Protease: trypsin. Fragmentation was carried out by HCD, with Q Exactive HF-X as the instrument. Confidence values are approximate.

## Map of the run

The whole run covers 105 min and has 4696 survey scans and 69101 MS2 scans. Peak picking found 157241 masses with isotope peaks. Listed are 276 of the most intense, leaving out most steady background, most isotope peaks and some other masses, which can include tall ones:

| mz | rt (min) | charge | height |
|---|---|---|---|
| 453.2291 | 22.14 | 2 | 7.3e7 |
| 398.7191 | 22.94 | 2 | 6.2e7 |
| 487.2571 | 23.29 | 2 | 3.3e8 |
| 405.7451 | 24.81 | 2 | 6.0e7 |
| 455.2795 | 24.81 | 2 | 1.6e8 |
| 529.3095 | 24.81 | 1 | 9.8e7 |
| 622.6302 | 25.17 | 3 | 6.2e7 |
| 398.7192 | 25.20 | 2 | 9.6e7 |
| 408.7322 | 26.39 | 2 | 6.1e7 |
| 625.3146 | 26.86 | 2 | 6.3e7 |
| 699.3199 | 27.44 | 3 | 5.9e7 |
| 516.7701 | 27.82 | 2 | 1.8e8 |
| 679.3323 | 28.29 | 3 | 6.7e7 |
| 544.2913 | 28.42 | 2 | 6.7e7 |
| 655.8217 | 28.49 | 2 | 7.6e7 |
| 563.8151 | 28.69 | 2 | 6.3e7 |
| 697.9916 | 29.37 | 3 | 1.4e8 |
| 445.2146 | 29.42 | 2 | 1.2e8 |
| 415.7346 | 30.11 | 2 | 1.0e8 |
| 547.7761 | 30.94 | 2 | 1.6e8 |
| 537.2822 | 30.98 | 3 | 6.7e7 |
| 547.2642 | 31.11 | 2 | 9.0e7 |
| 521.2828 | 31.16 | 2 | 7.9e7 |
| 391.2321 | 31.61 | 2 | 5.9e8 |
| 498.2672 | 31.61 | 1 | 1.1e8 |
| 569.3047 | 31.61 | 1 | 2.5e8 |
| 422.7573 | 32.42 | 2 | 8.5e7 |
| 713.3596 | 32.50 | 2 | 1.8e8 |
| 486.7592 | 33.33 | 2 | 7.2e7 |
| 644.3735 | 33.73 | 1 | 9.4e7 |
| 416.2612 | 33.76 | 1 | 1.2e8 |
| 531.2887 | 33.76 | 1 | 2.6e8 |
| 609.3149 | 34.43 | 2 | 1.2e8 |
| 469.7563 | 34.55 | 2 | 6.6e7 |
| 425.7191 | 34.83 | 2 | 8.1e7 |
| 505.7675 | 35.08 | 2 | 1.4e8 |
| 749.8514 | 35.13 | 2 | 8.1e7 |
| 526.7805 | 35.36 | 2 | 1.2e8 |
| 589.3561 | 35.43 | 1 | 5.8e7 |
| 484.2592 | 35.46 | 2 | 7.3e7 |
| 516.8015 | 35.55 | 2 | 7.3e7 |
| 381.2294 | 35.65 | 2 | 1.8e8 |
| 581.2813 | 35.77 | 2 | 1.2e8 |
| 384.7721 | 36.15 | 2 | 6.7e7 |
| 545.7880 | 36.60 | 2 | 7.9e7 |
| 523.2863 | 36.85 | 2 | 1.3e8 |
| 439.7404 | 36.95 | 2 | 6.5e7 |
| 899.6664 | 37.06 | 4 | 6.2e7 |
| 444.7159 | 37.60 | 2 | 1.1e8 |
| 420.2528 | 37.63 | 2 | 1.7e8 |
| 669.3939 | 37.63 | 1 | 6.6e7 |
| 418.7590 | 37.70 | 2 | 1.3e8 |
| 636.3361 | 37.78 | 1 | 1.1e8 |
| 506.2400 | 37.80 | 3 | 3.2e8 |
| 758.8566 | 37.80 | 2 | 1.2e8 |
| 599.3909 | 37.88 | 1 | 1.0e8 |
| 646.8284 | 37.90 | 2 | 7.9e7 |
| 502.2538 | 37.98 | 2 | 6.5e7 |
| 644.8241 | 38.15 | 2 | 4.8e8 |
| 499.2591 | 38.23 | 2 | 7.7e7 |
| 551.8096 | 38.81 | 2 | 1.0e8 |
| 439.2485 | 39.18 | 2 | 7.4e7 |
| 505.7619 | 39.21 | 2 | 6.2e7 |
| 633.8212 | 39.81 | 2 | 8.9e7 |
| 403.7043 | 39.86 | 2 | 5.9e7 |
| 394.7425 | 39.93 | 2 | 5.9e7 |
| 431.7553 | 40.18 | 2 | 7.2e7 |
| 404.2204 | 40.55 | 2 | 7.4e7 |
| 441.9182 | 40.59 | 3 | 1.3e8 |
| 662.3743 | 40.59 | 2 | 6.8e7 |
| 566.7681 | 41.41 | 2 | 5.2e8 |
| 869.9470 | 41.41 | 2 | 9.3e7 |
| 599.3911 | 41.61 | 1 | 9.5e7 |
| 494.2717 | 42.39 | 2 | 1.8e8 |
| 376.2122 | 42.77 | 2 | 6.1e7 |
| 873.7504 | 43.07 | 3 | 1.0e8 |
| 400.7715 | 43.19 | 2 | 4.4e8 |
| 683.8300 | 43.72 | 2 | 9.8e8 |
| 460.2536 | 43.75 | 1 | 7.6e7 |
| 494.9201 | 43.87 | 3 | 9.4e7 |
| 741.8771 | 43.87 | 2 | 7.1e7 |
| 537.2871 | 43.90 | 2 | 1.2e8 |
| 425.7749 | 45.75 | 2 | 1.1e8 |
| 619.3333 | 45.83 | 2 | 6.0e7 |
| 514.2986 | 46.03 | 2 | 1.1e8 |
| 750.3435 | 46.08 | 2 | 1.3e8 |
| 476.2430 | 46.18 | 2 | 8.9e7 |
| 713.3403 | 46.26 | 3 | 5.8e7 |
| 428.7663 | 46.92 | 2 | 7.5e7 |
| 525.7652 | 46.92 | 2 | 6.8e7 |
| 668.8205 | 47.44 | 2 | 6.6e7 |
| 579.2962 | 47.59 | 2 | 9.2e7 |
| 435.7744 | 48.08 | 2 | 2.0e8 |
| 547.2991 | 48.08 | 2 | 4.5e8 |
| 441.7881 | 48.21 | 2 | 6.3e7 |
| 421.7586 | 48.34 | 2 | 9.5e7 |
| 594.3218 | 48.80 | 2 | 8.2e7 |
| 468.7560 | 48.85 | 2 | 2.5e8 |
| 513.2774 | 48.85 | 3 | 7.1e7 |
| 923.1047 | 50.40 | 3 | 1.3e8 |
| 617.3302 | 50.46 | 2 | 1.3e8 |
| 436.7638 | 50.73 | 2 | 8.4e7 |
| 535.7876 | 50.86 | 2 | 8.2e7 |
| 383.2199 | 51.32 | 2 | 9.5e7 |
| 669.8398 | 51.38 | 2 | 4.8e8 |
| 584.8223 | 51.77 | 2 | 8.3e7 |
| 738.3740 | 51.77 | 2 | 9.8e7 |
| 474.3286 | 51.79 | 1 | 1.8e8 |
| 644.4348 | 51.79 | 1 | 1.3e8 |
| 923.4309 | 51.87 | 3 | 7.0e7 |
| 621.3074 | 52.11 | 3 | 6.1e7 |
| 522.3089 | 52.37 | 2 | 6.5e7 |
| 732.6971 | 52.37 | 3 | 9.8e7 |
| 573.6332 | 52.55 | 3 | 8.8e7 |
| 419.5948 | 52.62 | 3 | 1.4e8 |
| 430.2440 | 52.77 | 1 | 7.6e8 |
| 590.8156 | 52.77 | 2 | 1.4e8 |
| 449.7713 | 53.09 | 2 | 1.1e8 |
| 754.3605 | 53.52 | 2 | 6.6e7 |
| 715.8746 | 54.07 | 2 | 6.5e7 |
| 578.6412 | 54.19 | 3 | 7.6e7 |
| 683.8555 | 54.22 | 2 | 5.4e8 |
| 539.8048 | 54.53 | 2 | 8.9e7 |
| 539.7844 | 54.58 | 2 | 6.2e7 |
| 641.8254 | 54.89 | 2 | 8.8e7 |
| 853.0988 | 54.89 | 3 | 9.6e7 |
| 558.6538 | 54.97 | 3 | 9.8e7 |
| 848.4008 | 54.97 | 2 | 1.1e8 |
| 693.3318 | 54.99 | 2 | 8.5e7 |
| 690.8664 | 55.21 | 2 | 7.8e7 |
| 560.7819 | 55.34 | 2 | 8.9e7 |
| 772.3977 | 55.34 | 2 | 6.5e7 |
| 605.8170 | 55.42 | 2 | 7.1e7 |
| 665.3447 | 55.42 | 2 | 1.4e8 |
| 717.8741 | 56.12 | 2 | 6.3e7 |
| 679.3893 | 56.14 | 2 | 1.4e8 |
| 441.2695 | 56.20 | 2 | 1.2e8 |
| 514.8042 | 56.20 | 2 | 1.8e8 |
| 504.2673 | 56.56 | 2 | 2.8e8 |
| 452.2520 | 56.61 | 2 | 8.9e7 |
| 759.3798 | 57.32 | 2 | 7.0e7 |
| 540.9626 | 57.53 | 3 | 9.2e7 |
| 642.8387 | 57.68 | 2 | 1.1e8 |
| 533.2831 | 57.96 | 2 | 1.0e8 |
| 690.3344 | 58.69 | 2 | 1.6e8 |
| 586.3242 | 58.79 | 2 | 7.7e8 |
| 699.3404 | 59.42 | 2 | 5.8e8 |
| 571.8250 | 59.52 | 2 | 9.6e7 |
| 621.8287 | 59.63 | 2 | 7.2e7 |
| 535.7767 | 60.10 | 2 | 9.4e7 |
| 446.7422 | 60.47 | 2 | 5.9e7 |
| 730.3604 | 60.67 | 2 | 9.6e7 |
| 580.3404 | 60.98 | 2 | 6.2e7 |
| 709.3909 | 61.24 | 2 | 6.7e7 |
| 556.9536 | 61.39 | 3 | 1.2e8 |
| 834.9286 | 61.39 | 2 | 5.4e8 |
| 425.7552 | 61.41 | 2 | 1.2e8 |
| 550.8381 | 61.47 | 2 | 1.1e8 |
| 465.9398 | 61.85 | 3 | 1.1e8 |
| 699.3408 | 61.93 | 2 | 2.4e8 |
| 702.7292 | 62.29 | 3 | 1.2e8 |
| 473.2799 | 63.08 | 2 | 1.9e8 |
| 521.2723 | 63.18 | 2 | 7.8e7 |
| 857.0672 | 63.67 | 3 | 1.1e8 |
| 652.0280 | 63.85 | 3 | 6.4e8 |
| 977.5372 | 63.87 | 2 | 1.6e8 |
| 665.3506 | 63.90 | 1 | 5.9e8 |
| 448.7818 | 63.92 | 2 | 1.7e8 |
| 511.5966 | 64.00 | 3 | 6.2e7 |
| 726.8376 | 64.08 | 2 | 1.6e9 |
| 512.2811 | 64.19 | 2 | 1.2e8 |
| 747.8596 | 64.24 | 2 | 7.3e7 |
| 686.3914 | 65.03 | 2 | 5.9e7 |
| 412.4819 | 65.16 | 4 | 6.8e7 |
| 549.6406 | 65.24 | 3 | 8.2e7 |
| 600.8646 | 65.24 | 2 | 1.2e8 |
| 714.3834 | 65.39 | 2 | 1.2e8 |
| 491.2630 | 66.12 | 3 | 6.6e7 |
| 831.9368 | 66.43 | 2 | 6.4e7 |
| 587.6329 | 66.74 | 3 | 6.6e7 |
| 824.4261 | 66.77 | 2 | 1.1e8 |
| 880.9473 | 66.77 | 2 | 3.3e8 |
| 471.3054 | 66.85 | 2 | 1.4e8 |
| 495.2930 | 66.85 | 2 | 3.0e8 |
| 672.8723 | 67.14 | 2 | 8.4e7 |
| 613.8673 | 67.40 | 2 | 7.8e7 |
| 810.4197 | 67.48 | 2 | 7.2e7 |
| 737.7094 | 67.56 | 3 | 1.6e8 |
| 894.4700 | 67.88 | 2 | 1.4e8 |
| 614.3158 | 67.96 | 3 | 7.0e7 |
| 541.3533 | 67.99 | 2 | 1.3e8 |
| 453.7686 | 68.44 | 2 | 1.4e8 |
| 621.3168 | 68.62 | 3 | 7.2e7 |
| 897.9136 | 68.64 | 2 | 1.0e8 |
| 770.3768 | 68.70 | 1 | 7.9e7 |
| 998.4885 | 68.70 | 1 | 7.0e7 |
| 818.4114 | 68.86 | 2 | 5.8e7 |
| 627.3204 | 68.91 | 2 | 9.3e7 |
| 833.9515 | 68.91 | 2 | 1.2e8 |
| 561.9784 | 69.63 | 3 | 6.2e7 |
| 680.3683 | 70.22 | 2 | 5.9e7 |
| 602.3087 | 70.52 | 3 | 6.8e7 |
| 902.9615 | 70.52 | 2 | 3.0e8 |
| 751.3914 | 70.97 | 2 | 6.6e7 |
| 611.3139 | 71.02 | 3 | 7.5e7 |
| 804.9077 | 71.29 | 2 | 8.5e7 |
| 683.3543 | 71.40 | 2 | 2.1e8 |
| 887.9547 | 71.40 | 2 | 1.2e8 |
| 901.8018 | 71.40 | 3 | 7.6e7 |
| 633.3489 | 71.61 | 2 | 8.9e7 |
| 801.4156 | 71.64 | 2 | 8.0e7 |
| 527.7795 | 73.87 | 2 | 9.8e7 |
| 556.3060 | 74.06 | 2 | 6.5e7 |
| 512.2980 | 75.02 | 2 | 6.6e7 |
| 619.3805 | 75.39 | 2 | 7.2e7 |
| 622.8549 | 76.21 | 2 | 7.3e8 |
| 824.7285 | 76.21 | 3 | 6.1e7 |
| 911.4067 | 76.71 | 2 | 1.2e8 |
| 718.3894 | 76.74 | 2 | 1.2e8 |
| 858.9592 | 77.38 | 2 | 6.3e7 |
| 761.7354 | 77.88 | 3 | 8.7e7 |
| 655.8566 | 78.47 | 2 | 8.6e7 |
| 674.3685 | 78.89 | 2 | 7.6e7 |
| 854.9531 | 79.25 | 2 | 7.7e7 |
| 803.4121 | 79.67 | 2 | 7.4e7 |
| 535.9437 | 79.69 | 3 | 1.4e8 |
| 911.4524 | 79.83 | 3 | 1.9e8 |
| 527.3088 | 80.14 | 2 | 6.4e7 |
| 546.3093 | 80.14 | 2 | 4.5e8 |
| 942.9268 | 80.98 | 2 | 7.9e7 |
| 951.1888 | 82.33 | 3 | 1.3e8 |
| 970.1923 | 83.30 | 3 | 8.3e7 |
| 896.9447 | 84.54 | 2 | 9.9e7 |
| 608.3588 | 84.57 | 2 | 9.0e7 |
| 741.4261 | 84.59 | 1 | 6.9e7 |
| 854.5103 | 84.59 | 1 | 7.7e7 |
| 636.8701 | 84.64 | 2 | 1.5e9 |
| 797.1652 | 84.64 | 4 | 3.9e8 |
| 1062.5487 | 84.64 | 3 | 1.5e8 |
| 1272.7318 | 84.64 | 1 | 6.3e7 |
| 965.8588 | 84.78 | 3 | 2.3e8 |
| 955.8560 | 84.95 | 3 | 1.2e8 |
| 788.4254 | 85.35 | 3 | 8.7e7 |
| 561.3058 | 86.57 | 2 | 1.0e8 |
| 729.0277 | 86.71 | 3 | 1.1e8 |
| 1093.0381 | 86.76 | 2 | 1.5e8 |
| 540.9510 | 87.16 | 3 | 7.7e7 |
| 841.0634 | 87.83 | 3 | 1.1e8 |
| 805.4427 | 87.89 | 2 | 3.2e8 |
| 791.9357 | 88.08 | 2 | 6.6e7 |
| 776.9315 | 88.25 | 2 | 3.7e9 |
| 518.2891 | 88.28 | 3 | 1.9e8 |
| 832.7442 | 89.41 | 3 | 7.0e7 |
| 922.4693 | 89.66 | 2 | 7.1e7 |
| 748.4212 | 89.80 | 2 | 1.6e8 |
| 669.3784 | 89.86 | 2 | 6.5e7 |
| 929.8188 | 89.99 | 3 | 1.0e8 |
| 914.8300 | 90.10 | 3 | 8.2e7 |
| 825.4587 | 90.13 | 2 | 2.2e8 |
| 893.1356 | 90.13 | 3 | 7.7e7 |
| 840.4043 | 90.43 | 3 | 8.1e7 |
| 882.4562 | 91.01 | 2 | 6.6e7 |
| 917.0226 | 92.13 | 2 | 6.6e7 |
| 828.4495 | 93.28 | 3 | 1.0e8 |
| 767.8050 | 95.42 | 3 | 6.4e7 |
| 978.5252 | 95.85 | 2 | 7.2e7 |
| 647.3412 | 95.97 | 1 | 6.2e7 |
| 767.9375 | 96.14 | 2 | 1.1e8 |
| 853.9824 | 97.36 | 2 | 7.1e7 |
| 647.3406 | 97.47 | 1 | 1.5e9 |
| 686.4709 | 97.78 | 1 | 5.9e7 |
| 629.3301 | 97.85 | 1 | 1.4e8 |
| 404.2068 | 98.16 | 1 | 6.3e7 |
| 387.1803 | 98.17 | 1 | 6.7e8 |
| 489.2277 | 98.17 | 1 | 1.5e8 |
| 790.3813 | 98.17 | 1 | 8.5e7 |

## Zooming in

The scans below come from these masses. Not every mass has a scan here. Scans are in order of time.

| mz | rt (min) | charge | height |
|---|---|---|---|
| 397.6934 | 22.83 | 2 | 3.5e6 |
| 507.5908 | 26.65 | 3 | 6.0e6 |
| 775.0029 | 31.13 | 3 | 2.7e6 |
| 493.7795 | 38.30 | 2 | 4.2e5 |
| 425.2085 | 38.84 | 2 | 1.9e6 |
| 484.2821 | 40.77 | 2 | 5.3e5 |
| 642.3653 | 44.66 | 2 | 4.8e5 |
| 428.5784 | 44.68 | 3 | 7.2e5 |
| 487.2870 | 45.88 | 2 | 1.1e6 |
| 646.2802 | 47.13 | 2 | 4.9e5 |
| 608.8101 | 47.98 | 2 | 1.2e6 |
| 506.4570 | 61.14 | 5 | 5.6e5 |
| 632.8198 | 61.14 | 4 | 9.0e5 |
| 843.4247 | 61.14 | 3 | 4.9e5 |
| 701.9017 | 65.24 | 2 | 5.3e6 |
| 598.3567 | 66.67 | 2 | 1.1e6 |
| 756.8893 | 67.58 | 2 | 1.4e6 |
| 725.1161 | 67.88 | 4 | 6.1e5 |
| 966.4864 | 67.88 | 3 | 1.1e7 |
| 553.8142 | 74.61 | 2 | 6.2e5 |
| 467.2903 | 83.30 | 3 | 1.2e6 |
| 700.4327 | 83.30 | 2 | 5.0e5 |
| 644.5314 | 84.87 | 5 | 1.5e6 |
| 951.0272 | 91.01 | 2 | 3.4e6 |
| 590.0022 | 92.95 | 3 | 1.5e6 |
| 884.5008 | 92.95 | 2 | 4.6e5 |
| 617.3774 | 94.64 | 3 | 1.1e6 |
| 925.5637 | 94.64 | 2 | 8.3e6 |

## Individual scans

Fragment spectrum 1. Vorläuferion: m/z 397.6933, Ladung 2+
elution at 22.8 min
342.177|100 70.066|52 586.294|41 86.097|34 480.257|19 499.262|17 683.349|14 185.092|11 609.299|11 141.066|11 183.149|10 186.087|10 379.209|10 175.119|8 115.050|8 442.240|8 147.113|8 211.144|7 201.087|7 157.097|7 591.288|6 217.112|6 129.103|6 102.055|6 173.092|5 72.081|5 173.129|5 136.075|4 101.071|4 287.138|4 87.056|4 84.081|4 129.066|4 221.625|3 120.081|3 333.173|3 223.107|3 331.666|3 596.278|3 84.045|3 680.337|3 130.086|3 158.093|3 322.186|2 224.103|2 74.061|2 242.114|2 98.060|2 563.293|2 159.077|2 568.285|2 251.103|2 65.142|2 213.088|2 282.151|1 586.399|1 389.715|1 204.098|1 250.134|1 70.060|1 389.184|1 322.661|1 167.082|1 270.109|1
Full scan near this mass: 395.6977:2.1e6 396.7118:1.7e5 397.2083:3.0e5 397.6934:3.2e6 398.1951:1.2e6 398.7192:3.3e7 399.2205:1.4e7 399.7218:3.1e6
Putative peptide: GGAETGFR 0.99
Peak assignments: y_1 (175.119); y_2 (322.186); y_3 (379.209); y_4 (480.257); y_5 (609.299); y_6 (680.337); b_2 (115.050); b_3 (186.087); y_5-H2O (591.288); y_6-H2O++ (331.666); a_2 (87.056); a_3 (158.093); p-NH3++ (389.184); T immonium (74.061); E-H2O immonium (84.045); E immonium (102.055); F immonium (120.081)

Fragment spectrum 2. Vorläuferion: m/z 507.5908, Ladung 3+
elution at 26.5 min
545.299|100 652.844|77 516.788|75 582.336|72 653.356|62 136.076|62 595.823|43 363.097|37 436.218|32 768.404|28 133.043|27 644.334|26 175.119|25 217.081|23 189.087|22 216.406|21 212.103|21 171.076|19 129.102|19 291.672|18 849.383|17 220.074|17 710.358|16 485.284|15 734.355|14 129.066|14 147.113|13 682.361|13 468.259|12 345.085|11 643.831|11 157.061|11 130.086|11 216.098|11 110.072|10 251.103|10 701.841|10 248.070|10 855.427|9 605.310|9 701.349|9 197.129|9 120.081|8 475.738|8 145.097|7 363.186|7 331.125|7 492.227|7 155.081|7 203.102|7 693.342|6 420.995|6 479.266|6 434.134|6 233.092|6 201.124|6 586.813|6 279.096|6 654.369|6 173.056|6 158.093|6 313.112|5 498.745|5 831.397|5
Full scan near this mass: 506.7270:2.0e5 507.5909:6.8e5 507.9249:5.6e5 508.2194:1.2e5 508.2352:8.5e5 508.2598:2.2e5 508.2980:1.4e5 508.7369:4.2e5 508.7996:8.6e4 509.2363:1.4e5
Putative peptide: TDNTGPPR[Methyl]PAGGGPGR 0.30
Peak assignments: y_1 (175.119); y_10++ (468.259); y_11++ (516.788); y_12++ (545.299); y_13++ (595.823); y_14++ (652.844); y_15++ (710.358); b_2 (217.081); b_3 (331.125); b_9++ (475.738); y_1-NH3 (158.093); y_13-H2O++ (586.813); y_14-NH3++ (644.334); y_15-H2O++ (701.349); y_15-NH3++ (701.841); b_3-H2O (313.112); a_2 (189.087); int. GGP (212.103)

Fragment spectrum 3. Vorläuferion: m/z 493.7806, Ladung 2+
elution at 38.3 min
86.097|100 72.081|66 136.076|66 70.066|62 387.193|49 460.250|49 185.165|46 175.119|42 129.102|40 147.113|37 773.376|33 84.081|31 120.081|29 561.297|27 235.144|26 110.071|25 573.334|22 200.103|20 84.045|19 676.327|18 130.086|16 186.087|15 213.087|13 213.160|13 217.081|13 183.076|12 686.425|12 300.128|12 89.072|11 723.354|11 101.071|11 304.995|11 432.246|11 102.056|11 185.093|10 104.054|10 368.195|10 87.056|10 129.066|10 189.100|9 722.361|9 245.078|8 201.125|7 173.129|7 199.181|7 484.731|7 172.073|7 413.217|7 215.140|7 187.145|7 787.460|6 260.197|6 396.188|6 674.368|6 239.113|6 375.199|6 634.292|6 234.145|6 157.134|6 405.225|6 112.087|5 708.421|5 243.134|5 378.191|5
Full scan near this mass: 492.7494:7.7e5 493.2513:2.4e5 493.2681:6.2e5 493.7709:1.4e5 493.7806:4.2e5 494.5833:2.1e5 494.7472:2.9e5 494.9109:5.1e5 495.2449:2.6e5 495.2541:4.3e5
Putative peptide: AQLLEPTSK 0.90
Peak assignments: y_1 (147.113); y_2 (234.145); y_4 (432.246); y_5 (561.297); y_6 (674.368); y_7 (787.460); b_2 (200.103); y_1-H2O (129.102); y_1-NH3 (130.086); b_2-NH3 (183.076); P immonium (70.066); E-H2O immonium (84.045); K-NH3 immonium (84.081); L/I immonium (86.097); Q immonium (101.071); E immonium (102.056)

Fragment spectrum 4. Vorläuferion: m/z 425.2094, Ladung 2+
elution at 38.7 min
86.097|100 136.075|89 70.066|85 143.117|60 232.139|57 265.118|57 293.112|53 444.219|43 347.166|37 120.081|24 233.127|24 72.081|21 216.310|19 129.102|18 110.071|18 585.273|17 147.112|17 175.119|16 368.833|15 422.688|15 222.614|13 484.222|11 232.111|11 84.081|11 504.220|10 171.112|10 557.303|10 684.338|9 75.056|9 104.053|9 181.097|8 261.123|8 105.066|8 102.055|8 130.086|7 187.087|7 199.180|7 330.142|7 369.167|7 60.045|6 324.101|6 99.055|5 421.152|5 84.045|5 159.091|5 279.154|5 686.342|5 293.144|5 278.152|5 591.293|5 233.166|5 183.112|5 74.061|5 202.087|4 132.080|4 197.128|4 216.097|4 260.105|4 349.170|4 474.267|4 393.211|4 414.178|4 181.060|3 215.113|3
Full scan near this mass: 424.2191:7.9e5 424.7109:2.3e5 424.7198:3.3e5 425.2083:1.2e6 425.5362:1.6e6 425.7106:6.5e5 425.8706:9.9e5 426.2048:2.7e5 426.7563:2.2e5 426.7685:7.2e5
Putative peptide: YELPN[Deamidated]GR 0.99
Peak assignments: y_1 (175.119); y_2 (232.139); y_3 (347.166); y_4 (444.219); y_4++ (222.614); y_5 (557.303); y_5++ (279.154); y_6 (686.342); b_2 (293.112); y_2-NH3 (215.113); y_3-NH3 (330.142); a_2 (265.118); P immonium (70.066); E-H2O immonium (84.045); L/I immonium (86.097); E immonium (102.055); Y immonium (136.075)

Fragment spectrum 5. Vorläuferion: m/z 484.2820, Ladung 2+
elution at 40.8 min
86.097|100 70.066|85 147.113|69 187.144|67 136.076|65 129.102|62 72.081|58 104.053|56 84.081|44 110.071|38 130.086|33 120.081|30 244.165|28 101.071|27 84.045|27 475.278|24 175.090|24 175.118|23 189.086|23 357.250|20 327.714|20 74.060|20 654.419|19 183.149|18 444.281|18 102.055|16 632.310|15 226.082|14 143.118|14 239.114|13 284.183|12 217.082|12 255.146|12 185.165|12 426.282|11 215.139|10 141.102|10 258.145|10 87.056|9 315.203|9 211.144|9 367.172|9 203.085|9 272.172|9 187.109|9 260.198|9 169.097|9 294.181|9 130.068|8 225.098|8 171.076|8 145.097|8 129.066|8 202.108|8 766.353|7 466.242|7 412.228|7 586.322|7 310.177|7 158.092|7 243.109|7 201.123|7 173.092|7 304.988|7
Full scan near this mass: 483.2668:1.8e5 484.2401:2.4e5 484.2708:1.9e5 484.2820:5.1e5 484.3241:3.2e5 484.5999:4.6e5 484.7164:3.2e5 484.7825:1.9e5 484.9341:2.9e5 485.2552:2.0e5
Putative peptide: QNAPISPIK 0.99
Peak assignments: y_1 (147.113); y_2 (260.198); y_3 (357.250); y_4 (444.281); y_6 (654.419); y_6++ (327.714); b_2 (243.109); y_1-H2O (129.102); y_1-NH3 (130.086); b_2-H2O (225.098); b_2-NH3 (226.082); a_1 (101.071); p-H2O++ (475.278); P immonium (70.066); Q-NH3 immonium (84.045); K-NH3 immonium (84.081); L/I immonium (86.097); N immonium (87.056)

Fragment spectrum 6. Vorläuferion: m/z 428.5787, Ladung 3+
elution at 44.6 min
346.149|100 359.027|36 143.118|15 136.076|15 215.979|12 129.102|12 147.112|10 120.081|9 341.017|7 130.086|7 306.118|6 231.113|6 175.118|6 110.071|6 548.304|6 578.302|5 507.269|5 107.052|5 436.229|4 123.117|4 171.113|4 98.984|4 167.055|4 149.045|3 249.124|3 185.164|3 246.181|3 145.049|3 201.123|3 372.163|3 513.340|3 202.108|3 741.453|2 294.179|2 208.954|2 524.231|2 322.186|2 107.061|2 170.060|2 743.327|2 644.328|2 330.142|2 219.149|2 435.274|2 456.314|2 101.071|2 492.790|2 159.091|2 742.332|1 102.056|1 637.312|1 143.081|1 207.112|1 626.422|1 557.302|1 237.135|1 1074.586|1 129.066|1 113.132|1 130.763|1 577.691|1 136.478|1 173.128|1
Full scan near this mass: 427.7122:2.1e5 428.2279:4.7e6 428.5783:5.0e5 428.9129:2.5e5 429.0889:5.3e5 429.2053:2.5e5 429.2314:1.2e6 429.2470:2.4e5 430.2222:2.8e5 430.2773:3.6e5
Putative peptide: AVEDKN[Deamidated]IGPLVK 0.99
Peak assignments: y_1 (147.112); y_2 (246.181); y_4 (456.314); y_5 (513.340); y_6 (626.422); y_7 (741.453); y_8++ (435.274); y_9++ (492.790); y_10++ (557.302); b_2 (171.113); y_1-H2O (129.102); y_1-NH3 (130.086); y_10-H2O++ (548.304); a_2 (143.118); E immonium (102.056)

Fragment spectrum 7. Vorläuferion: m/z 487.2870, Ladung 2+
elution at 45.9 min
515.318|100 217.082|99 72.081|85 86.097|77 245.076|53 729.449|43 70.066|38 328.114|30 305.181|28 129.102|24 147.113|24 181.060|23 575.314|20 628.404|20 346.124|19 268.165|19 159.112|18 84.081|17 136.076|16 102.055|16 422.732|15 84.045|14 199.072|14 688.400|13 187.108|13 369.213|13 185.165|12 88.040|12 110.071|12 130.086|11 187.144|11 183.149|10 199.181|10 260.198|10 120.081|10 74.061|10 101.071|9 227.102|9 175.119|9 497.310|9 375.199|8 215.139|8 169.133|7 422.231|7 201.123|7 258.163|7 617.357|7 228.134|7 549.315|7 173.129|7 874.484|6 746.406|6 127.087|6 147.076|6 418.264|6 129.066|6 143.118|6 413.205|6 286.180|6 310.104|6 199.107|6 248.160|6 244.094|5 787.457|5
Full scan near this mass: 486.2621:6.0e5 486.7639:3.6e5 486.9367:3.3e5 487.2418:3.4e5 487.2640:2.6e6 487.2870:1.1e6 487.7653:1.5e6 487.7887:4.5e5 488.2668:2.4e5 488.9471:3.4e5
Putative peptide: VSVISINNK 0.99
Peak assignments: y_1 (147.113); y_3 (375.199); y_5 (575.314); y_6 (688.400); y_7 (787.457); b_2 (187.108); b_3 (286.180); y_1-H2O (129.102); y_1-NH3 (130.086); b_3-H2O (268.165); a_2 (159.112); V immonium (72.081); K-NH3 immonium (84.081); L/I immonium (86.097)

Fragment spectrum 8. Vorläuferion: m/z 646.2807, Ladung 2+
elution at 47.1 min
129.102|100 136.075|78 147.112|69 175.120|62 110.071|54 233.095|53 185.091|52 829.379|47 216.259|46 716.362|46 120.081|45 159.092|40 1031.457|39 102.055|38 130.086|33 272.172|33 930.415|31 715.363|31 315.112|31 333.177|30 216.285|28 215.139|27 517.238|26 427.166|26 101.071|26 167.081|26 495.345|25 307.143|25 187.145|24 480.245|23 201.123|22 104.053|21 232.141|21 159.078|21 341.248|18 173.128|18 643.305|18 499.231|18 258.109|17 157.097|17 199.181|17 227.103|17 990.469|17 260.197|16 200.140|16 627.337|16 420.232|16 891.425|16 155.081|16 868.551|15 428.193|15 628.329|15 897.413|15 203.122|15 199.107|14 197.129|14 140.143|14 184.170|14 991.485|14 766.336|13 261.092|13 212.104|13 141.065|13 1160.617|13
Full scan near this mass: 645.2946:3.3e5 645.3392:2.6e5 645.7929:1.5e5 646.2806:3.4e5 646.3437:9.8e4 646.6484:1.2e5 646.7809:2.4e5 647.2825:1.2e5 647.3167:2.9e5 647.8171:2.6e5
Putative peptide: EMTTGEYFGEK 0.95
Peak assignments: y_1 (147.112); y_3 (333.177); y_4 (480.245); y_5 (643.305); y_7 (829.379); y_8 (930.415); y_9 (1031.457); b_2 (261.092); y_1-H2O (129.102); y_1-NH3 (130.086); a_1 (102.055); a_2 (233.095); M immonium (104.053); F immonium (120.081); Y immonium (136.075)

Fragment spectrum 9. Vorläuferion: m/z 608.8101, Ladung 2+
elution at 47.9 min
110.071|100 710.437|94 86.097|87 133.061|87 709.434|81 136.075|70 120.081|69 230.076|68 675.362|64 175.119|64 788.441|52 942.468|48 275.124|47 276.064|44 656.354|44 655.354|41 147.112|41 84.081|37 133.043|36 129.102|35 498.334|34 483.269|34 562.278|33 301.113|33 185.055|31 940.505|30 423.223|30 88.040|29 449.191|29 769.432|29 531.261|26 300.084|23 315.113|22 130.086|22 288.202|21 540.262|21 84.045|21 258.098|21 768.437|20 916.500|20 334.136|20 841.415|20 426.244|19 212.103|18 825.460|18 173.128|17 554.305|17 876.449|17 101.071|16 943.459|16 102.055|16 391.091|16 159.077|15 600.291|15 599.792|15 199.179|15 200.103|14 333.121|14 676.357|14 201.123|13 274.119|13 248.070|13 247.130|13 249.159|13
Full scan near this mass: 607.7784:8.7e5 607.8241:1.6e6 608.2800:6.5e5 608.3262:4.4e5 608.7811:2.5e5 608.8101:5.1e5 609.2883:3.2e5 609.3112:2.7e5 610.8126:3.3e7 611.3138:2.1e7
Putative peptide: DNAQILINC[Carbamidomethyl]R 0.99
Peak assignments: y_1 (175.119); y_3 (449.191); y_4 (562.278); y_5 (675.362); y_6 (788.441); y_7 (916.500); b_2 (230.076); b_3 (301.113); a_1 (88.040); p-H2O++ (599.792); p-NH3++ (600.291); Q-NH3 immonium (84.045); L/I immonium (86.097); Q immonium (101.071); C(cam) immonium (133.043)

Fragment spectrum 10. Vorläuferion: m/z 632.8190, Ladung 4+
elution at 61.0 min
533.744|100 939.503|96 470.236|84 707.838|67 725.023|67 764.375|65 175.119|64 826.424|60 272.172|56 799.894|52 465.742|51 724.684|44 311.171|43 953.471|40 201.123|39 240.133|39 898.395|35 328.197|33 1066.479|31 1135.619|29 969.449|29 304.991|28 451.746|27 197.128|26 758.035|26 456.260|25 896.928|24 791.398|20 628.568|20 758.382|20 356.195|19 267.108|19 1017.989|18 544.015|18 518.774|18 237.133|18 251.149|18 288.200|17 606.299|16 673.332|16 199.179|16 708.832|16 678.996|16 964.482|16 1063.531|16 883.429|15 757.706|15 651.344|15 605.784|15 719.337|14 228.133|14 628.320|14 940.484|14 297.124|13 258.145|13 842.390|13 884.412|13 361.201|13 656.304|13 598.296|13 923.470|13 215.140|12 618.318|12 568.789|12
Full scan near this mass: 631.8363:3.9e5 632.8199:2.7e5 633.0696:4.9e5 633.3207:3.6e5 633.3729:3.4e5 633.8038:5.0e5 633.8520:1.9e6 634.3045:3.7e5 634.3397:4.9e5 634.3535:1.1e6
Putative peptide: GTVVHEIGHALGFWHEQSRPDR 0.99
Peak assignments: y_1 (175.119); y_6 (758.382); y_9++ (605.784); y_11++ (707.838); y_12++ (764.375); y_13++ (799.894); y_15++ (896.928); y_15+++ (598.296); y_16++ (953.471); y_17++ (1017.989); y_17+++ (678.996); y_18+++ (724.684); y_19+++ (757.706); b_3 (258.145); b_9++ (465.742); b_3-H2O (240.133); p-H2O++++ (628.320); p-NH3++++ (628.568); y_18+++ isotope (725.023); y_19+++ isotope (758.035)

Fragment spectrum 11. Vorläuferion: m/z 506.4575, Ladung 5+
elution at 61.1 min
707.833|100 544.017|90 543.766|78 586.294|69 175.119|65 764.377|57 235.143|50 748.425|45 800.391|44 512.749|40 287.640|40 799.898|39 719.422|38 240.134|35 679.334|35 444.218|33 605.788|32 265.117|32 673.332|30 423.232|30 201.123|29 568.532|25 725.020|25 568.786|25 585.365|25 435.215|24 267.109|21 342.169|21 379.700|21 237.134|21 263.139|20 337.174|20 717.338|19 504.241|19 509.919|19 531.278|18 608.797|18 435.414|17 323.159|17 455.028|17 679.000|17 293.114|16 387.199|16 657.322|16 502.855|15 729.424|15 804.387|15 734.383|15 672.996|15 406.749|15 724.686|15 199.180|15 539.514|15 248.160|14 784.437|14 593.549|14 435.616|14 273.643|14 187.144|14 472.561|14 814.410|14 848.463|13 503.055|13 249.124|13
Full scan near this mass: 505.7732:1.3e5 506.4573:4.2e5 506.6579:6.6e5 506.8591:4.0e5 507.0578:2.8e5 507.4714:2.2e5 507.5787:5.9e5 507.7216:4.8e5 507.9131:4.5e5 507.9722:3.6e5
The same neutral mass as scan 10, at another charge and at about the same time. The peaks in common include that scan's y_1, y_9++, y_11++, y_12++, y_13++, y_17+++ and y_18+++.
Putative peptide: GTVVHEIGHALGFWHEQSRPDR 0.99
Peak assignments: y_1 (175.119); y_3 (387.199); y_6++ (379.700); y_7++ (444.218); y_8++ (512.749); y_8+++ (342.169); y_9++ (605.788); y_11++ (707.833); y_12++ (764.377); y_12+++ (509.919); y_13++ (799.898); y_17+++ (679.000); y_18+++ (724.686); y_19^5 (455.028); y_7-H2O++ (435.215); y_8-NH3++ (504.241); b_3-H2O (240.134); p-H2O^5 (502.855); p-NH3^5 (503.055); y_17+++ isotope (679.334); y_18+++ isotope (725.020)

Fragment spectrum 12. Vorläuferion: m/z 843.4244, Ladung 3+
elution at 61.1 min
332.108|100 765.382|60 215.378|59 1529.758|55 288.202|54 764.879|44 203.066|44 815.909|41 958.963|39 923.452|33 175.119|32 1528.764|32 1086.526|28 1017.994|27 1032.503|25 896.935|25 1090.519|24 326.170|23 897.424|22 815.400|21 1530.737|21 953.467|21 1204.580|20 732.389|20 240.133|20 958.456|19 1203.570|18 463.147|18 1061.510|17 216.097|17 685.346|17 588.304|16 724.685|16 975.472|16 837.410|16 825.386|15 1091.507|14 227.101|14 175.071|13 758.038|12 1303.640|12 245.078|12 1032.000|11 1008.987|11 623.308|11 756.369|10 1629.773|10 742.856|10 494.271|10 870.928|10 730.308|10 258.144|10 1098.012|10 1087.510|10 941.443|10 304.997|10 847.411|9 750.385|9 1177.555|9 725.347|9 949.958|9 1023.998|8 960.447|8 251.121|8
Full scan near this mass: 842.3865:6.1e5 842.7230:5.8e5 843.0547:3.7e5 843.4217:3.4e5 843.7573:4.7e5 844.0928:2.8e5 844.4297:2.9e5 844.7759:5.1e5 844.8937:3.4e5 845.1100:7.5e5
The same neutral mass as scan 10, in a different charge state and at about the same time. Recurring here: scan 10's b_3, y_1, y_15++, y_16++ and y_17++.
Putative peptide: GTVVHEIGHALGFWHEQSRPDR 0.90
Peak assignments: y_1 (175.119); y_15++ (896.935); y_16++ (953.467); y_17++ (1017.994); y_18++ (1086.526); b_3 (258.144); b_5 (494.271); b_6 (623.308); b_17++ (949.958); b_21++ (1177.555); y_17-H2O++ (1008.987); b_3-H2O (240.133); b_17-NH3++ (941.443); p-H2O+++ (837.410)

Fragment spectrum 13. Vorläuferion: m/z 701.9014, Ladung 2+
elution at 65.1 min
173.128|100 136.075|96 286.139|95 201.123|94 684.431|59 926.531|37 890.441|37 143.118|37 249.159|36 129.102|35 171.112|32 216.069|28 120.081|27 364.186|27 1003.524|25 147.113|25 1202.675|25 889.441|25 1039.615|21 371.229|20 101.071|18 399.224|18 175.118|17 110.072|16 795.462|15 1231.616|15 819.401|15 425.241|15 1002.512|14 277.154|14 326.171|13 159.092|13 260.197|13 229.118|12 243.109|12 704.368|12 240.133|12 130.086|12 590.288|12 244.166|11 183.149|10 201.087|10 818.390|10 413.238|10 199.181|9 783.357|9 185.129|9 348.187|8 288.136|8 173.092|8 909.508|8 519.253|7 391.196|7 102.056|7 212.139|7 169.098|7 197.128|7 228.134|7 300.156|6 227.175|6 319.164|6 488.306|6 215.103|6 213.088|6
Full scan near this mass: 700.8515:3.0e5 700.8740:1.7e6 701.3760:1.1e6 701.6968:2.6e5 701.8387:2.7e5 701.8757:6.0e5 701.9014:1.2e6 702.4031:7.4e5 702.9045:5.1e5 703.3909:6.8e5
Putative peptide: TVYLNQPVEVLK 0.99
Peak assignments: y_1 (147.113); y_2 (260.197); y_4 (488.306); y_6 (684.431); y_8 (926.531); y_9 (1039.615); y_10 (1202.675); b_2 (201.123); b_3 (364.186); y_1-H2O (129.102); y_1-NH3 (130.086); y_7-NH3 (795.462); y_8-NH3 (909.508); a_2 (173.128); int. PV (197.128); int. LN (228.134); int. VE (229.118); int. NQ (243.109); int. YL-CO (249.159); int. YL (277.154); int. PVE (326.171); int. YLN (391.196); int. PVEV (425.241); int. YLNQ (519.253); Q immonium (101.071); E immonium (102.056); Y immonium (136.075)

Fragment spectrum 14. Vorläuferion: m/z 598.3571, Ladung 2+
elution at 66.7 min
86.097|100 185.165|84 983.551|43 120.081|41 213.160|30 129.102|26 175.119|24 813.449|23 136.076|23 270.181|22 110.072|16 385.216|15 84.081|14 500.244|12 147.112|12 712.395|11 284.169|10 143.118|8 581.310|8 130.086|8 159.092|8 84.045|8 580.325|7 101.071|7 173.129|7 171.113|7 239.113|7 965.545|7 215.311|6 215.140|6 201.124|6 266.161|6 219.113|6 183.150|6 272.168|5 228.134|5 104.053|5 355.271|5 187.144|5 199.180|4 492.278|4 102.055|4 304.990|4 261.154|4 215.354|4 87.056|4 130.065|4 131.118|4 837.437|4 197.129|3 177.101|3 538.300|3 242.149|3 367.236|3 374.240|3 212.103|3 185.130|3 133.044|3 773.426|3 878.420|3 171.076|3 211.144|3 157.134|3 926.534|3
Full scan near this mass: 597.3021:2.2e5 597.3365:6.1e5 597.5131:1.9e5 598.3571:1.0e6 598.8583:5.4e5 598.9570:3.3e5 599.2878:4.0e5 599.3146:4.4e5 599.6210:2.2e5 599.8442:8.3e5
Putative peptide: VIGLTLVDTHK 0.99
Peak assignments: y_1 (147.112); y_2 (284.169); y_3 (385.216); y_4 (500.244); y_6 (712.395); y_7 (813.449); y_8 (926.534); y_9 (983.551); y_9++ (492.278); b_2 (213.160); b_3 (270.181); y_1-H2O (129.102); y_1-NH3 (130.086); y_2-H2O (266.161); y_5-H2O (581.310); y_9-H2O (965.545); a_2 (185.165); int. IG-CO (143.118); int. IG (171.113); int. LT-CO (187.144); int. LT-H2O (197.129); int. LT (215.140); int. TH (239.113); K-NH3 immonium (84.081); L/I immonium (86.097); H immonium (110.072)

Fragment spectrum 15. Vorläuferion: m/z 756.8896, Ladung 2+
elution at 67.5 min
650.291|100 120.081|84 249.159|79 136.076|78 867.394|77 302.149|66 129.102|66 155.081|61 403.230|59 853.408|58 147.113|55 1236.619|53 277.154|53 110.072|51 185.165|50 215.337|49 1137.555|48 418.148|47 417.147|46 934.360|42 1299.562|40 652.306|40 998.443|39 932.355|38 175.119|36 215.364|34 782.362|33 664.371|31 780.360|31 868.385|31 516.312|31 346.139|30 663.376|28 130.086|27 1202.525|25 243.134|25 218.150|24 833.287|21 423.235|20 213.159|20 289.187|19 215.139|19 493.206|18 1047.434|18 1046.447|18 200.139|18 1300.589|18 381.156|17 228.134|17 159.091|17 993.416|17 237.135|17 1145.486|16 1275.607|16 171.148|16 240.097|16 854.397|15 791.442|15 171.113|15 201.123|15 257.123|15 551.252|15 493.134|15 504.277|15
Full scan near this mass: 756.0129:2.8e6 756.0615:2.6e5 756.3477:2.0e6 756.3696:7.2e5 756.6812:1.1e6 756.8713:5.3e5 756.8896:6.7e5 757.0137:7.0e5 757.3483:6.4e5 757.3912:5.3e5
Putative peptide: IYVGNLAYDVTER 0.99
Peak assignments: y_1 (175.119); y_4 (504.277); y_6 (782.362); y_7 (853.408); y_10 (1137.555); y_11 (1236.619); b_2 (277.154); a_2 (249.159); Y immonium (136.076)

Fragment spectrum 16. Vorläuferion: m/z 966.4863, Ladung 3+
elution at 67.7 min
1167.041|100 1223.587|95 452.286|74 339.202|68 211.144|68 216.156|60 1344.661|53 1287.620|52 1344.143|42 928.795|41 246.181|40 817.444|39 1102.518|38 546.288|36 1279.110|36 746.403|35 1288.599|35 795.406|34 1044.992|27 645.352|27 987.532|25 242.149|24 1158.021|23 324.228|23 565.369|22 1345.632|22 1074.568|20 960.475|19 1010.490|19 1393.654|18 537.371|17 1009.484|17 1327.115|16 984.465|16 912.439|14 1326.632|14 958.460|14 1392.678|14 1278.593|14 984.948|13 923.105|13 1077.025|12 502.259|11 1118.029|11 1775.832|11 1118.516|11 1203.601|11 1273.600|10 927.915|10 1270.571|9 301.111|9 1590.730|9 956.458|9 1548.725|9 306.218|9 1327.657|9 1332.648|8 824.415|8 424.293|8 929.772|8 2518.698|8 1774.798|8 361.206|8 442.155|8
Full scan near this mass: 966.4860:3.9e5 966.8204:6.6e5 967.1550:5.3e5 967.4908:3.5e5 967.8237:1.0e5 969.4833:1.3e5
Putative peptide: LPLQIEDASRPESEEESGLATVGQDVK 0.99
Peak assignments: y_2 (246.181); y_3 (361.206); y_5 (546.288); y_6 (645.352); y_7 (746.403); y_8 (817.444); y_10 (987.532); y_11 (1074.568); y_12 (1203.601); y_13 (1332.648); y_15 (1548.725); y_19++ (1009.484); y_20++ (1044.992); y_21++ (1102.518); y_22++ (1167.041); y_23++ (1223.587); y_24++ (1287.620); y_25++ (1344.143); y_26++ (1392.678); b_2 (211.144); b_3 (324.228); b_4 (452.286); b_5 (565.369); b_16++ (912.439); b_18++ (984.465); b_25++ (1326.632); y_22-H2O++ (1158.021); y_24-H2O++ (1278.593); y_24-NH3++ (1279.110); b_3-H2O (306.218); b_21-H2O++ (1118.029); b_21-NH3++ (1118.516); a_4 (424.293); a_5 (537.371); p-H2O+++ (960.475); int. LQ (242.149); int. GQD (301.111); int. PLQ (339.202)

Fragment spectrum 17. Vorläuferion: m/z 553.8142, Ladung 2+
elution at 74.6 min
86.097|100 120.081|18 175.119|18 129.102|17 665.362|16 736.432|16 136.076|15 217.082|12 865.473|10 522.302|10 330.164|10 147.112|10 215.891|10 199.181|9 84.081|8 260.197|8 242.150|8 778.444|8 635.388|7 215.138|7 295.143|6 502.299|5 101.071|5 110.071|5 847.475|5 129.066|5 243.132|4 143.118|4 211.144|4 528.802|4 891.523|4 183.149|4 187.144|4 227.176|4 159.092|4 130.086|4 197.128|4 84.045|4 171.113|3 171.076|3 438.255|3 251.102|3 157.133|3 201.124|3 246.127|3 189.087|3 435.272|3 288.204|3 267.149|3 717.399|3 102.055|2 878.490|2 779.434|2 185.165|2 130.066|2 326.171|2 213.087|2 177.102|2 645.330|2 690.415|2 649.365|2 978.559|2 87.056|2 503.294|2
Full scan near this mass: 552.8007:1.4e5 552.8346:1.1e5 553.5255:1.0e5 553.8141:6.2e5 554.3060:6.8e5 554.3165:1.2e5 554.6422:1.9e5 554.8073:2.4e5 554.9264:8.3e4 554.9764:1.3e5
Putative peptide: GAIETLSFIR 0.99
Peak assignments: y_1 (175.119); y_2 (288.204); y_3 (435.272); y_4 (522.302); y_5 (635.388); y_6 (736.432); y_7 (865.473); y_8 (978.559); b_2 (129.066); b_3 (242.150); y_7-H2O (847.475); a_2 (101.071); int. TL-CO (187.144); int. TL-H2O (197.128); int. LS (201.124); int. TL (215.138); int. IE (243.132); E-H2O immonium (84.045); L/I immonium (86.097); E immonium (102.055); F immonium (120.081)

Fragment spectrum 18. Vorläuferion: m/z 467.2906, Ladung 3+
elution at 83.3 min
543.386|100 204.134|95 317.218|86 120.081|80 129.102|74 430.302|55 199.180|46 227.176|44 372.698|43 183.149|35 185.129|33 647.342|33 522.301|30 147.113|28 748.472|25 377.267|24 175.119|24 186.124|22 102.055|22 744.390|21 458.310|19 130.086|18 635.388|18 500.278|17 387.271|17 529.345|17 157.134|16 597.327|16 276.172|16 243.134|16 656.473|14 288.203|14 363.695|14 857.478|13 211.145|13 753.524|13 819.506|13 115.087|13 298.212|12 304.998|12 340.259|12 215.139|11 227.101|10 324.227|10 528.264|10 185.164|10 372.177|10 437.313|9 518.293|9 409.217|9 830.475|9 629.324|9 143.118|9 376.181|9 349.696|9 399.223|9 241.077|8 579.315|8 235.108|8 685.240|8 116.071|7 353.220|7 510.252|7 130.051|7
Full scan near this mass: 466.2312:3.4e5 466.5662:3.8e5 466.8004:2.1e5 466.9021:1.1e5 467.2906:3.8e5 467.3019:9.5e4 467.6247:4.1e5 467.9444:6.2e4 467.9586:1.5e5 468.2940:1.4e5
Putative peptide: FKLEEPILLLGK 0.99
Peak assignments: y_1 (147.113); y_2 (204.134); y_3 (317.218); y_4 (430.302); y_5 (543.386); y_6 (656.473); y_7 (753.524); y_7++ (377.267); b_2 (276.172); b_4 (518.293); b_5 (647.342); b_6 (744.390); b_6++ (372.698); b_7 (857.478); y_1-H2O (129.102); y_1-NH3 (130.086); b_3-H2O++ (186.124); b_4-H2O (500.278); b_5-H2O (629.324); b_6-H2O++ (363.695); int. PI-CO (183.149); int. IL-CO (199.180); int. PI (211.145); int. LE-CO (215.139); int. EP (227.101); int. IL (227.176); int. LE (243.134); int. PIL (324.227); int. ILL (340.259); int. LEE (372.177); int. PILL (437.313); E immonium (102.055); F immonium (120.081)

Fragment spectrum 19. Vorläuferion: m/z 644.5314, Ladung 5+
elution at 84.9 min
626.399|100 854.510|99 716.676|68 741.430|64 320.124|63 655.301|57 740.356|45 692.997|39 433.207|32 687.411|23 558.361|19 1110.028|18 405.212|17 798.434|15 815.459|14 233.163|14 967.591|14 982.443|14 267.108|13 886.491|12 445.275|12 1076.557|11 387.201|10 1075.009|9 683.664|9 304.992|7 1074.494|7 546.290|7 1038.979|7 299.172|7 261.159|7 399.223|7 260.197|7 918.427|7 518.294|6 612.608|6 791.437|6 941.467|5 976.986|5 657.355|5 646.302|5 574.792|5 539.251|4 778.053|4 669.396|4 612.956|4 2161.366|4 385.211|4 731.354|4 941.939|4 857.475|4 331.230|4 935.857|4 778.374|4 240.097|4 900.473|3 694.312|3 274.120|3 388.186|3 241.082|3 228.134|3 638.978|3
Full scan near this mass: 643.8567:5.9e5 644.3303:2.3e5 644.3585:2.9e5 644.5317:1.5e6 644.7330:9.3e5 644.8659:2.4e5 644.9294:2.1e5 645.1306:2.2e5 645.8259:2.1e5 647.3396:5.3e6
Putative peptide: HEAFESDLAAHQDRVEQIAAIAQELNALK as its M+1 isotope 0.90
Peak assignments: y_2 (260.197); y_3 (331.230); y_4 (445.275); y_5 (558.361); y_6 (687.411); y_7 (815.459); y_8 (886.491); b_2 (267.108); b_16++ (918.427); b_16+++ (612.608); b_17++ (982.443); b_17+++ (655.301); b_18++ (1038.979); b_18+++ (692.997); b_19++ (1074.494); b_19+++ (716.676); b_20++ (1110.028); b_20+++ (740.356); b_21+++ (778.053); y_6-H2O (669.396); y_7-NH3 (798.434); y_7-H2O++ (399.223); int. LN (228.134); int. LNA (299.172)

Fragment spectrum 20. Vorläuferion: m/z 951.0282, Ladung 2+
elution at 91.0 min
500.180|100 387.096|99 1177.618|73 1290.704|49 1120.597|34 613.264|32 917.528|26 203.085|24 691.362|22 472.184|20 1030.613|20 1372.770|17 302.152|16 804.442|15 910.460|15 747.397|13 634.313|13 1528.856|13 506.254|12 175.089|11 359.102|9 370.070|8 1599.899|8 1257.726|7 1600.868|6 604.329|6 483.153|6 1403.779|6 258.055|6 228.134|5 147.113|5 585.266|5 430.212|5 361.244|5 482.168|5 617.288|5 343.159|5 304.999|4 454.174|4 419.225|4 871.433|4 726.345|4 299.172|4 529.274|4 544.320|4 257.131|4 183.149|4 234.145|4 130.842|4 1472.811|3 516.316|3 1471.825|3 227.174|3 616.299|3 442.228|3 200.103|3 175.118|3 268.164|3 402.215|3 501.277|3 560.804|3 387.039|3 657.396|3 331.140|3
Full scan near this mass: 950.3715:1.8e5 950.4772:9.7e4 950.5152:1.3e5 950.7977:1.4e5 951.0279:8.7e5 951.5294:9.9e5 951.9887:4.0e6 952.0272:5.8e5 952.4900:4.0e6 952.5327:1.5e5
Putative peptide: not identified

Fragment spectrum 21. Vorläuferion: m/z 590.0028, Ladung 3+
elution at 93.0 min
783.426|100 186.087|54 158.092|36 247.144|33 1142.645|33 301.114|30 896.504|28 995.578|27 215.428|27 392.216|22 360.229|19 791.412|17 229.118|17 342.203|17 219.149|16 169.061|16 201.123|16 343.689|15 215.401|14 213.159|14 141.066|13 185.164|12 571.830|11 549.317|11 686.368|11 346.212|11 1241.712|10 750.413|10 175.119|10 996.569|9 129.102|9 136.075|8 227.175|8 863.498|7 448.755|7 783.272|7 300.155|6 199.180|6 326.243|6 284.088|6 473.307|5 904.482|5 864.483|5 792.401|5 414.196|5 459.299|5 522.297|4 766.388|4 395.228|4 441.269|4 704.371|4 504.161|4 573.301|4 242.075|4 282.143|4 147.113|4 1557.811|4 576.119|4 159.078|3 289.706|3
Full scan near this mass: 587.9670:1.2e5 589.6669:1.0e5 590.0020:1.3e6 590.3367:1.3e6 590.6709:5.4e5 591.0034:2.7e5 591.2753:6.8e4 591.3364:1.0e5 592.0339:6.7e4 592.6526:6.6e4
Putative peptide: NADILVFVLPHNFIR 0.99
Peak assignments: y_1 (175.119); y_4 (549.317); y_5 (686.368); y_5++ (343.689); y_6 (783.426); y_6++ (392.216); y_7 (896.504); y_7++ (448.755); y_8 (995.578); y_9 (1142.645); y_9++ (571.830); y_10 (1241.712); b_2 (186.087); b_3 (301.114); b_4 (414.196); b_2-NH3 (169.061); b_3-NH3 (284.088); a_2 (158.092); int. LV-CO (185.164); int. IL-CO (199.180); int. DI-CO (201.123); int. LV (213.159); int. VF-CO (219.149); int. IL (227.175); int. DI (229.118); int. VF (247.144); int. ADI (300.155); int. ILV (326.243); int. DIL (342.203); int. VFV (346.212); int. LVF (360.229); int. DILV (441.269); int. LVFV (459.299)

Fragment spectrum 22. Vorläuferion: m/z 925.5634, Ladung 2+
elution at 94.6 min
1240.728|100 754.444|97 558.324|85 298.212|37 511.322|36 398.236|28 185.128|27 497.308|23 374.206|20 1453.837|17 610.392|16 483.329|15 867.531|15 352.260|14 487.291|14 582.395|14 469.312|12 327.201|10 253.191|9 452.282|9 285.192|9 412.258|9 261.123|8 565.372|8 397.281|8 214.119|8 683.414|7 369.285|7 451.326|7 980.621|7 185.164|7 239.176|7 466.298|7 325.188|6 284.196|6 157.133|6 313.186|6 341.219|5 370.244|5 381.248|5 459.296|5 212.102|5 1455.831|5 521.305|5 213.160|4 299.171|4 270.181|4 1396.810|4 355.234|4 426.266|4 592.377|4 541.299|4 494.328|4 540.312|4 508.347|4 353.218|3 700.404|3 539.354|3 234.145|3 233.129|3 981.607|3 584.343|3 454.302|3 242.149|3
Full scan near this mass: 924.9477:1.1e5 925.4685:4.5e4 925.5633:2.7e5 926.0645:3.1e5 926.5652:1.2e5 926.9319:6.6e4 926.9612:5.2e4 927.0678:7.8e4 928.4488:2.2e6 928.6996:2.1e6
Putative peptide: LALVGGVPYLIPVPNLSK 0.99
Peak assignments: y_2 (234.145); y_5 (558.324); y_7 (754.444); y_8 (867.531); y_9 (980.621); y_11 (1240.728); y_13 (1396.810); y_14 (1453.837); b_2 (185.128); b_3 (298.212); b_4 (397.281); b_5 (454.302); b_6 (511.322); b_7 (610.392); y_5-H2O (540.312); y_5-NH3 (541.299); b_7-H2O (592.377); a_2 (157.133); a_4 (369.285); a_6 (483.329); a_7 (582.395); int. LV-CO (185.164); int. PN (212.102); int. LV (213.160); int. VGG (214.119); int. PY-CO (233.129); int. PY (261.123); int. LVG (270.181); int. ALV (284.196); int. VGGV (313.186); int. PNL (325.188); int. LVGG (327.201); int. ALVG (341.219); int. PYL (374.206); int. PYLI (487.291); int. PVPNL (521.305); int. PYLIP (584.343); int. PYLIPV (683.414)

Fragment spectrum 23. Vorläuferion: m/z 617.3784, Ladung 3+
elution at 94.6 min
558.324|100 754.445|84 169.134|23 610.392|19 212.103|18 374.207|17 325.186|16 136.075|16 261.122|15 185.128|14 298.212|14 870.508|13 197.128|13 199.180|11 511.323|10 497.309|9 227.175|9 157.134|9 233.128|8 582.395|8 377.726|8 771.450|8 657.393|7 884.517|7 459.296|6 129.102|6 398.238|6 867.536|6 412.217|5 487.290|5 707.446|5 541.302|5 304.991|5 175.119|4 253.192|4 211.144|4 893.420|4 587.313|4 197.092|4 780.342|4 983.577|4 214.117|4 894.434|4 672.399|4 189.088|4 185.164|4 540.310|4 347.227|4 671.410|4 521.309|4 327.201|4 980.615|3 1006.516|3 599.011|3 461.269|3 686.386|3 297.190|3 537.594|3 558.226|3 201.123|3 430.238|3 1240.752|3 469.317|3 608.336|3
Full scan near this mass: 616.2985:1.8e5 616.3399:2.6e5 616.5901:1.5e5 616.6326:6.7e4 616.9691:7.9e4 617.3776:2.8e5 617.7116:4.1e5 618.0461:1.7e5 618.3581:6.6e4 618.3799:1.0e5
Same neutral mass as scan 22, at another charge and at about the same time. Shared peaks include that scan's b_2, b_3, b_6, b_7, y_5, y_7, y_8 and y_9.
Putative peptide: LALVGGVPYLIPVPNLSK 0.99
Peak assignments: y_3 (347.227); y_4 (461.269); y_5 (558.324); y_6 (657.393); y_7 (754.445); y_7++ (377.726); y_8 (867.536); y_9 (980.615); b_2 (185.128); b_3 (298.212); b_6 (511.323); b_7 (610.392); b_8 (707.446); b_9 (870.508); y_1-H2O (129.102); y_5-H2O (540.310); y_5-NH3 (541.302); a_2 (157.134); a_7 (582.395); int. VP-CO (169.134); int. VP (197.128); int. LI-CO (199.180); int. LS (201.123); int. IP (211.144); int. PN (212.103); int. VGG (214.117); int. LI (227.175); int. PY-CO (233.128); int. PY (261.122); int. PNL (325.186); int. LVGG (327.201); int. PYL (374.207); int. PNLS (412.217); int. PYLI (487.290); int. PVPNL (521.309); int. PVPNLS (608.336); Y immonium (136.075)

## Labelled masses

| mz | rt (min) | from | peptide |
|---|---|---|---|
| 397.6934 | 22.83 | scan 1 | GGAETGFR |
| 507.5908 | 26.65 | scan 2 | TDNTGPPR[Methyl]PAGGGPGR (only a guess) |
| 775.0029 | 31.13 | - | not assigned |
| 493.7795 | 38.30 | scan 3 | AQLLEPTSK |
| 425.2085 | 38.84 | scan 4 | YELPN[Deamidated]GR |
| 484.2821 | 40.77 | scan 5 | QNAPISPIK |
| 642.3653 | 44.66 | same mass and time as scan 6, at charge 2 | AVEDKN[Deamidated]IGPLVK |
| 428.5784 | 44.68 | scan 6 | AVEDKN[Deamidated]IGPLVK |
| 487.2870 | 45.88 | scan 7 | VSVISINNK |
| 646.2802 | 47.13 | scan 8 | EMTTGEYFGEK |
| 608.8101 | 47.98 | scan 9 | DNAQILINC[Carbamidomethyl]R |
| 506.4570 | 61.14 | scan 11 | GTVVHEIGHALGFWHEQSRPDR |
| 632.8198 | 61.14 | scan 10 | GTVVHEIGHALGFWHEQSRPDR |
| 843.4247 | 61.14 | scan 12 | GTVVHEIGHALGFWHEQSRPDR |
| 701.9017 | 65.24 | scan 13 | TVYLNQPVEVLK |
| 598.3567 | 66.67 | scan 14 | VIGLTLVDTHK |
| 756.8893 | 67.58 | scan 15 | IYVGNLAYDVTER |
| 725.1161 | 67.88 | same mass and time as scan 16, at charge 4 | LPLQIEDASRPESEEESGLATVGQDVK |
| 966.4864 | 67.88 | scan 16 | LPLQIEDASRPESEEESGLATVGQDVK |
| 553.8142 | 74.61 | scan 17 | GAIETLSFIR |
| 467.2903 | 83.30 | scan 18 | FKLEEPILLLGK |
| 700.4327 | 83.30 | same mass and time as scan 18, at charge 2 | FKLEEPILLLGK |
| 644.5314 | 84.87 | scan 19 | HEAFESDLAAHQDRVEQIAAIAQELNALK as its M+1 isotope |
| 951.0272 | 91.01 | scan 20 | not assigned |
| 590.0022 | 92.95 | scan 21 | NADILVFVLPHNFIR |
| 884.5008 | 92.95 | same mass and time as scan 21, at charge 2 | NADILVFVLPHNFIR |
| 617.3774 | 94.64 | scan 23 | LALVGGVPYLIPVPNLSK |
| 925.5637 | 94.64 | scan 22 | LALVGGVPYLIPVPNLSK |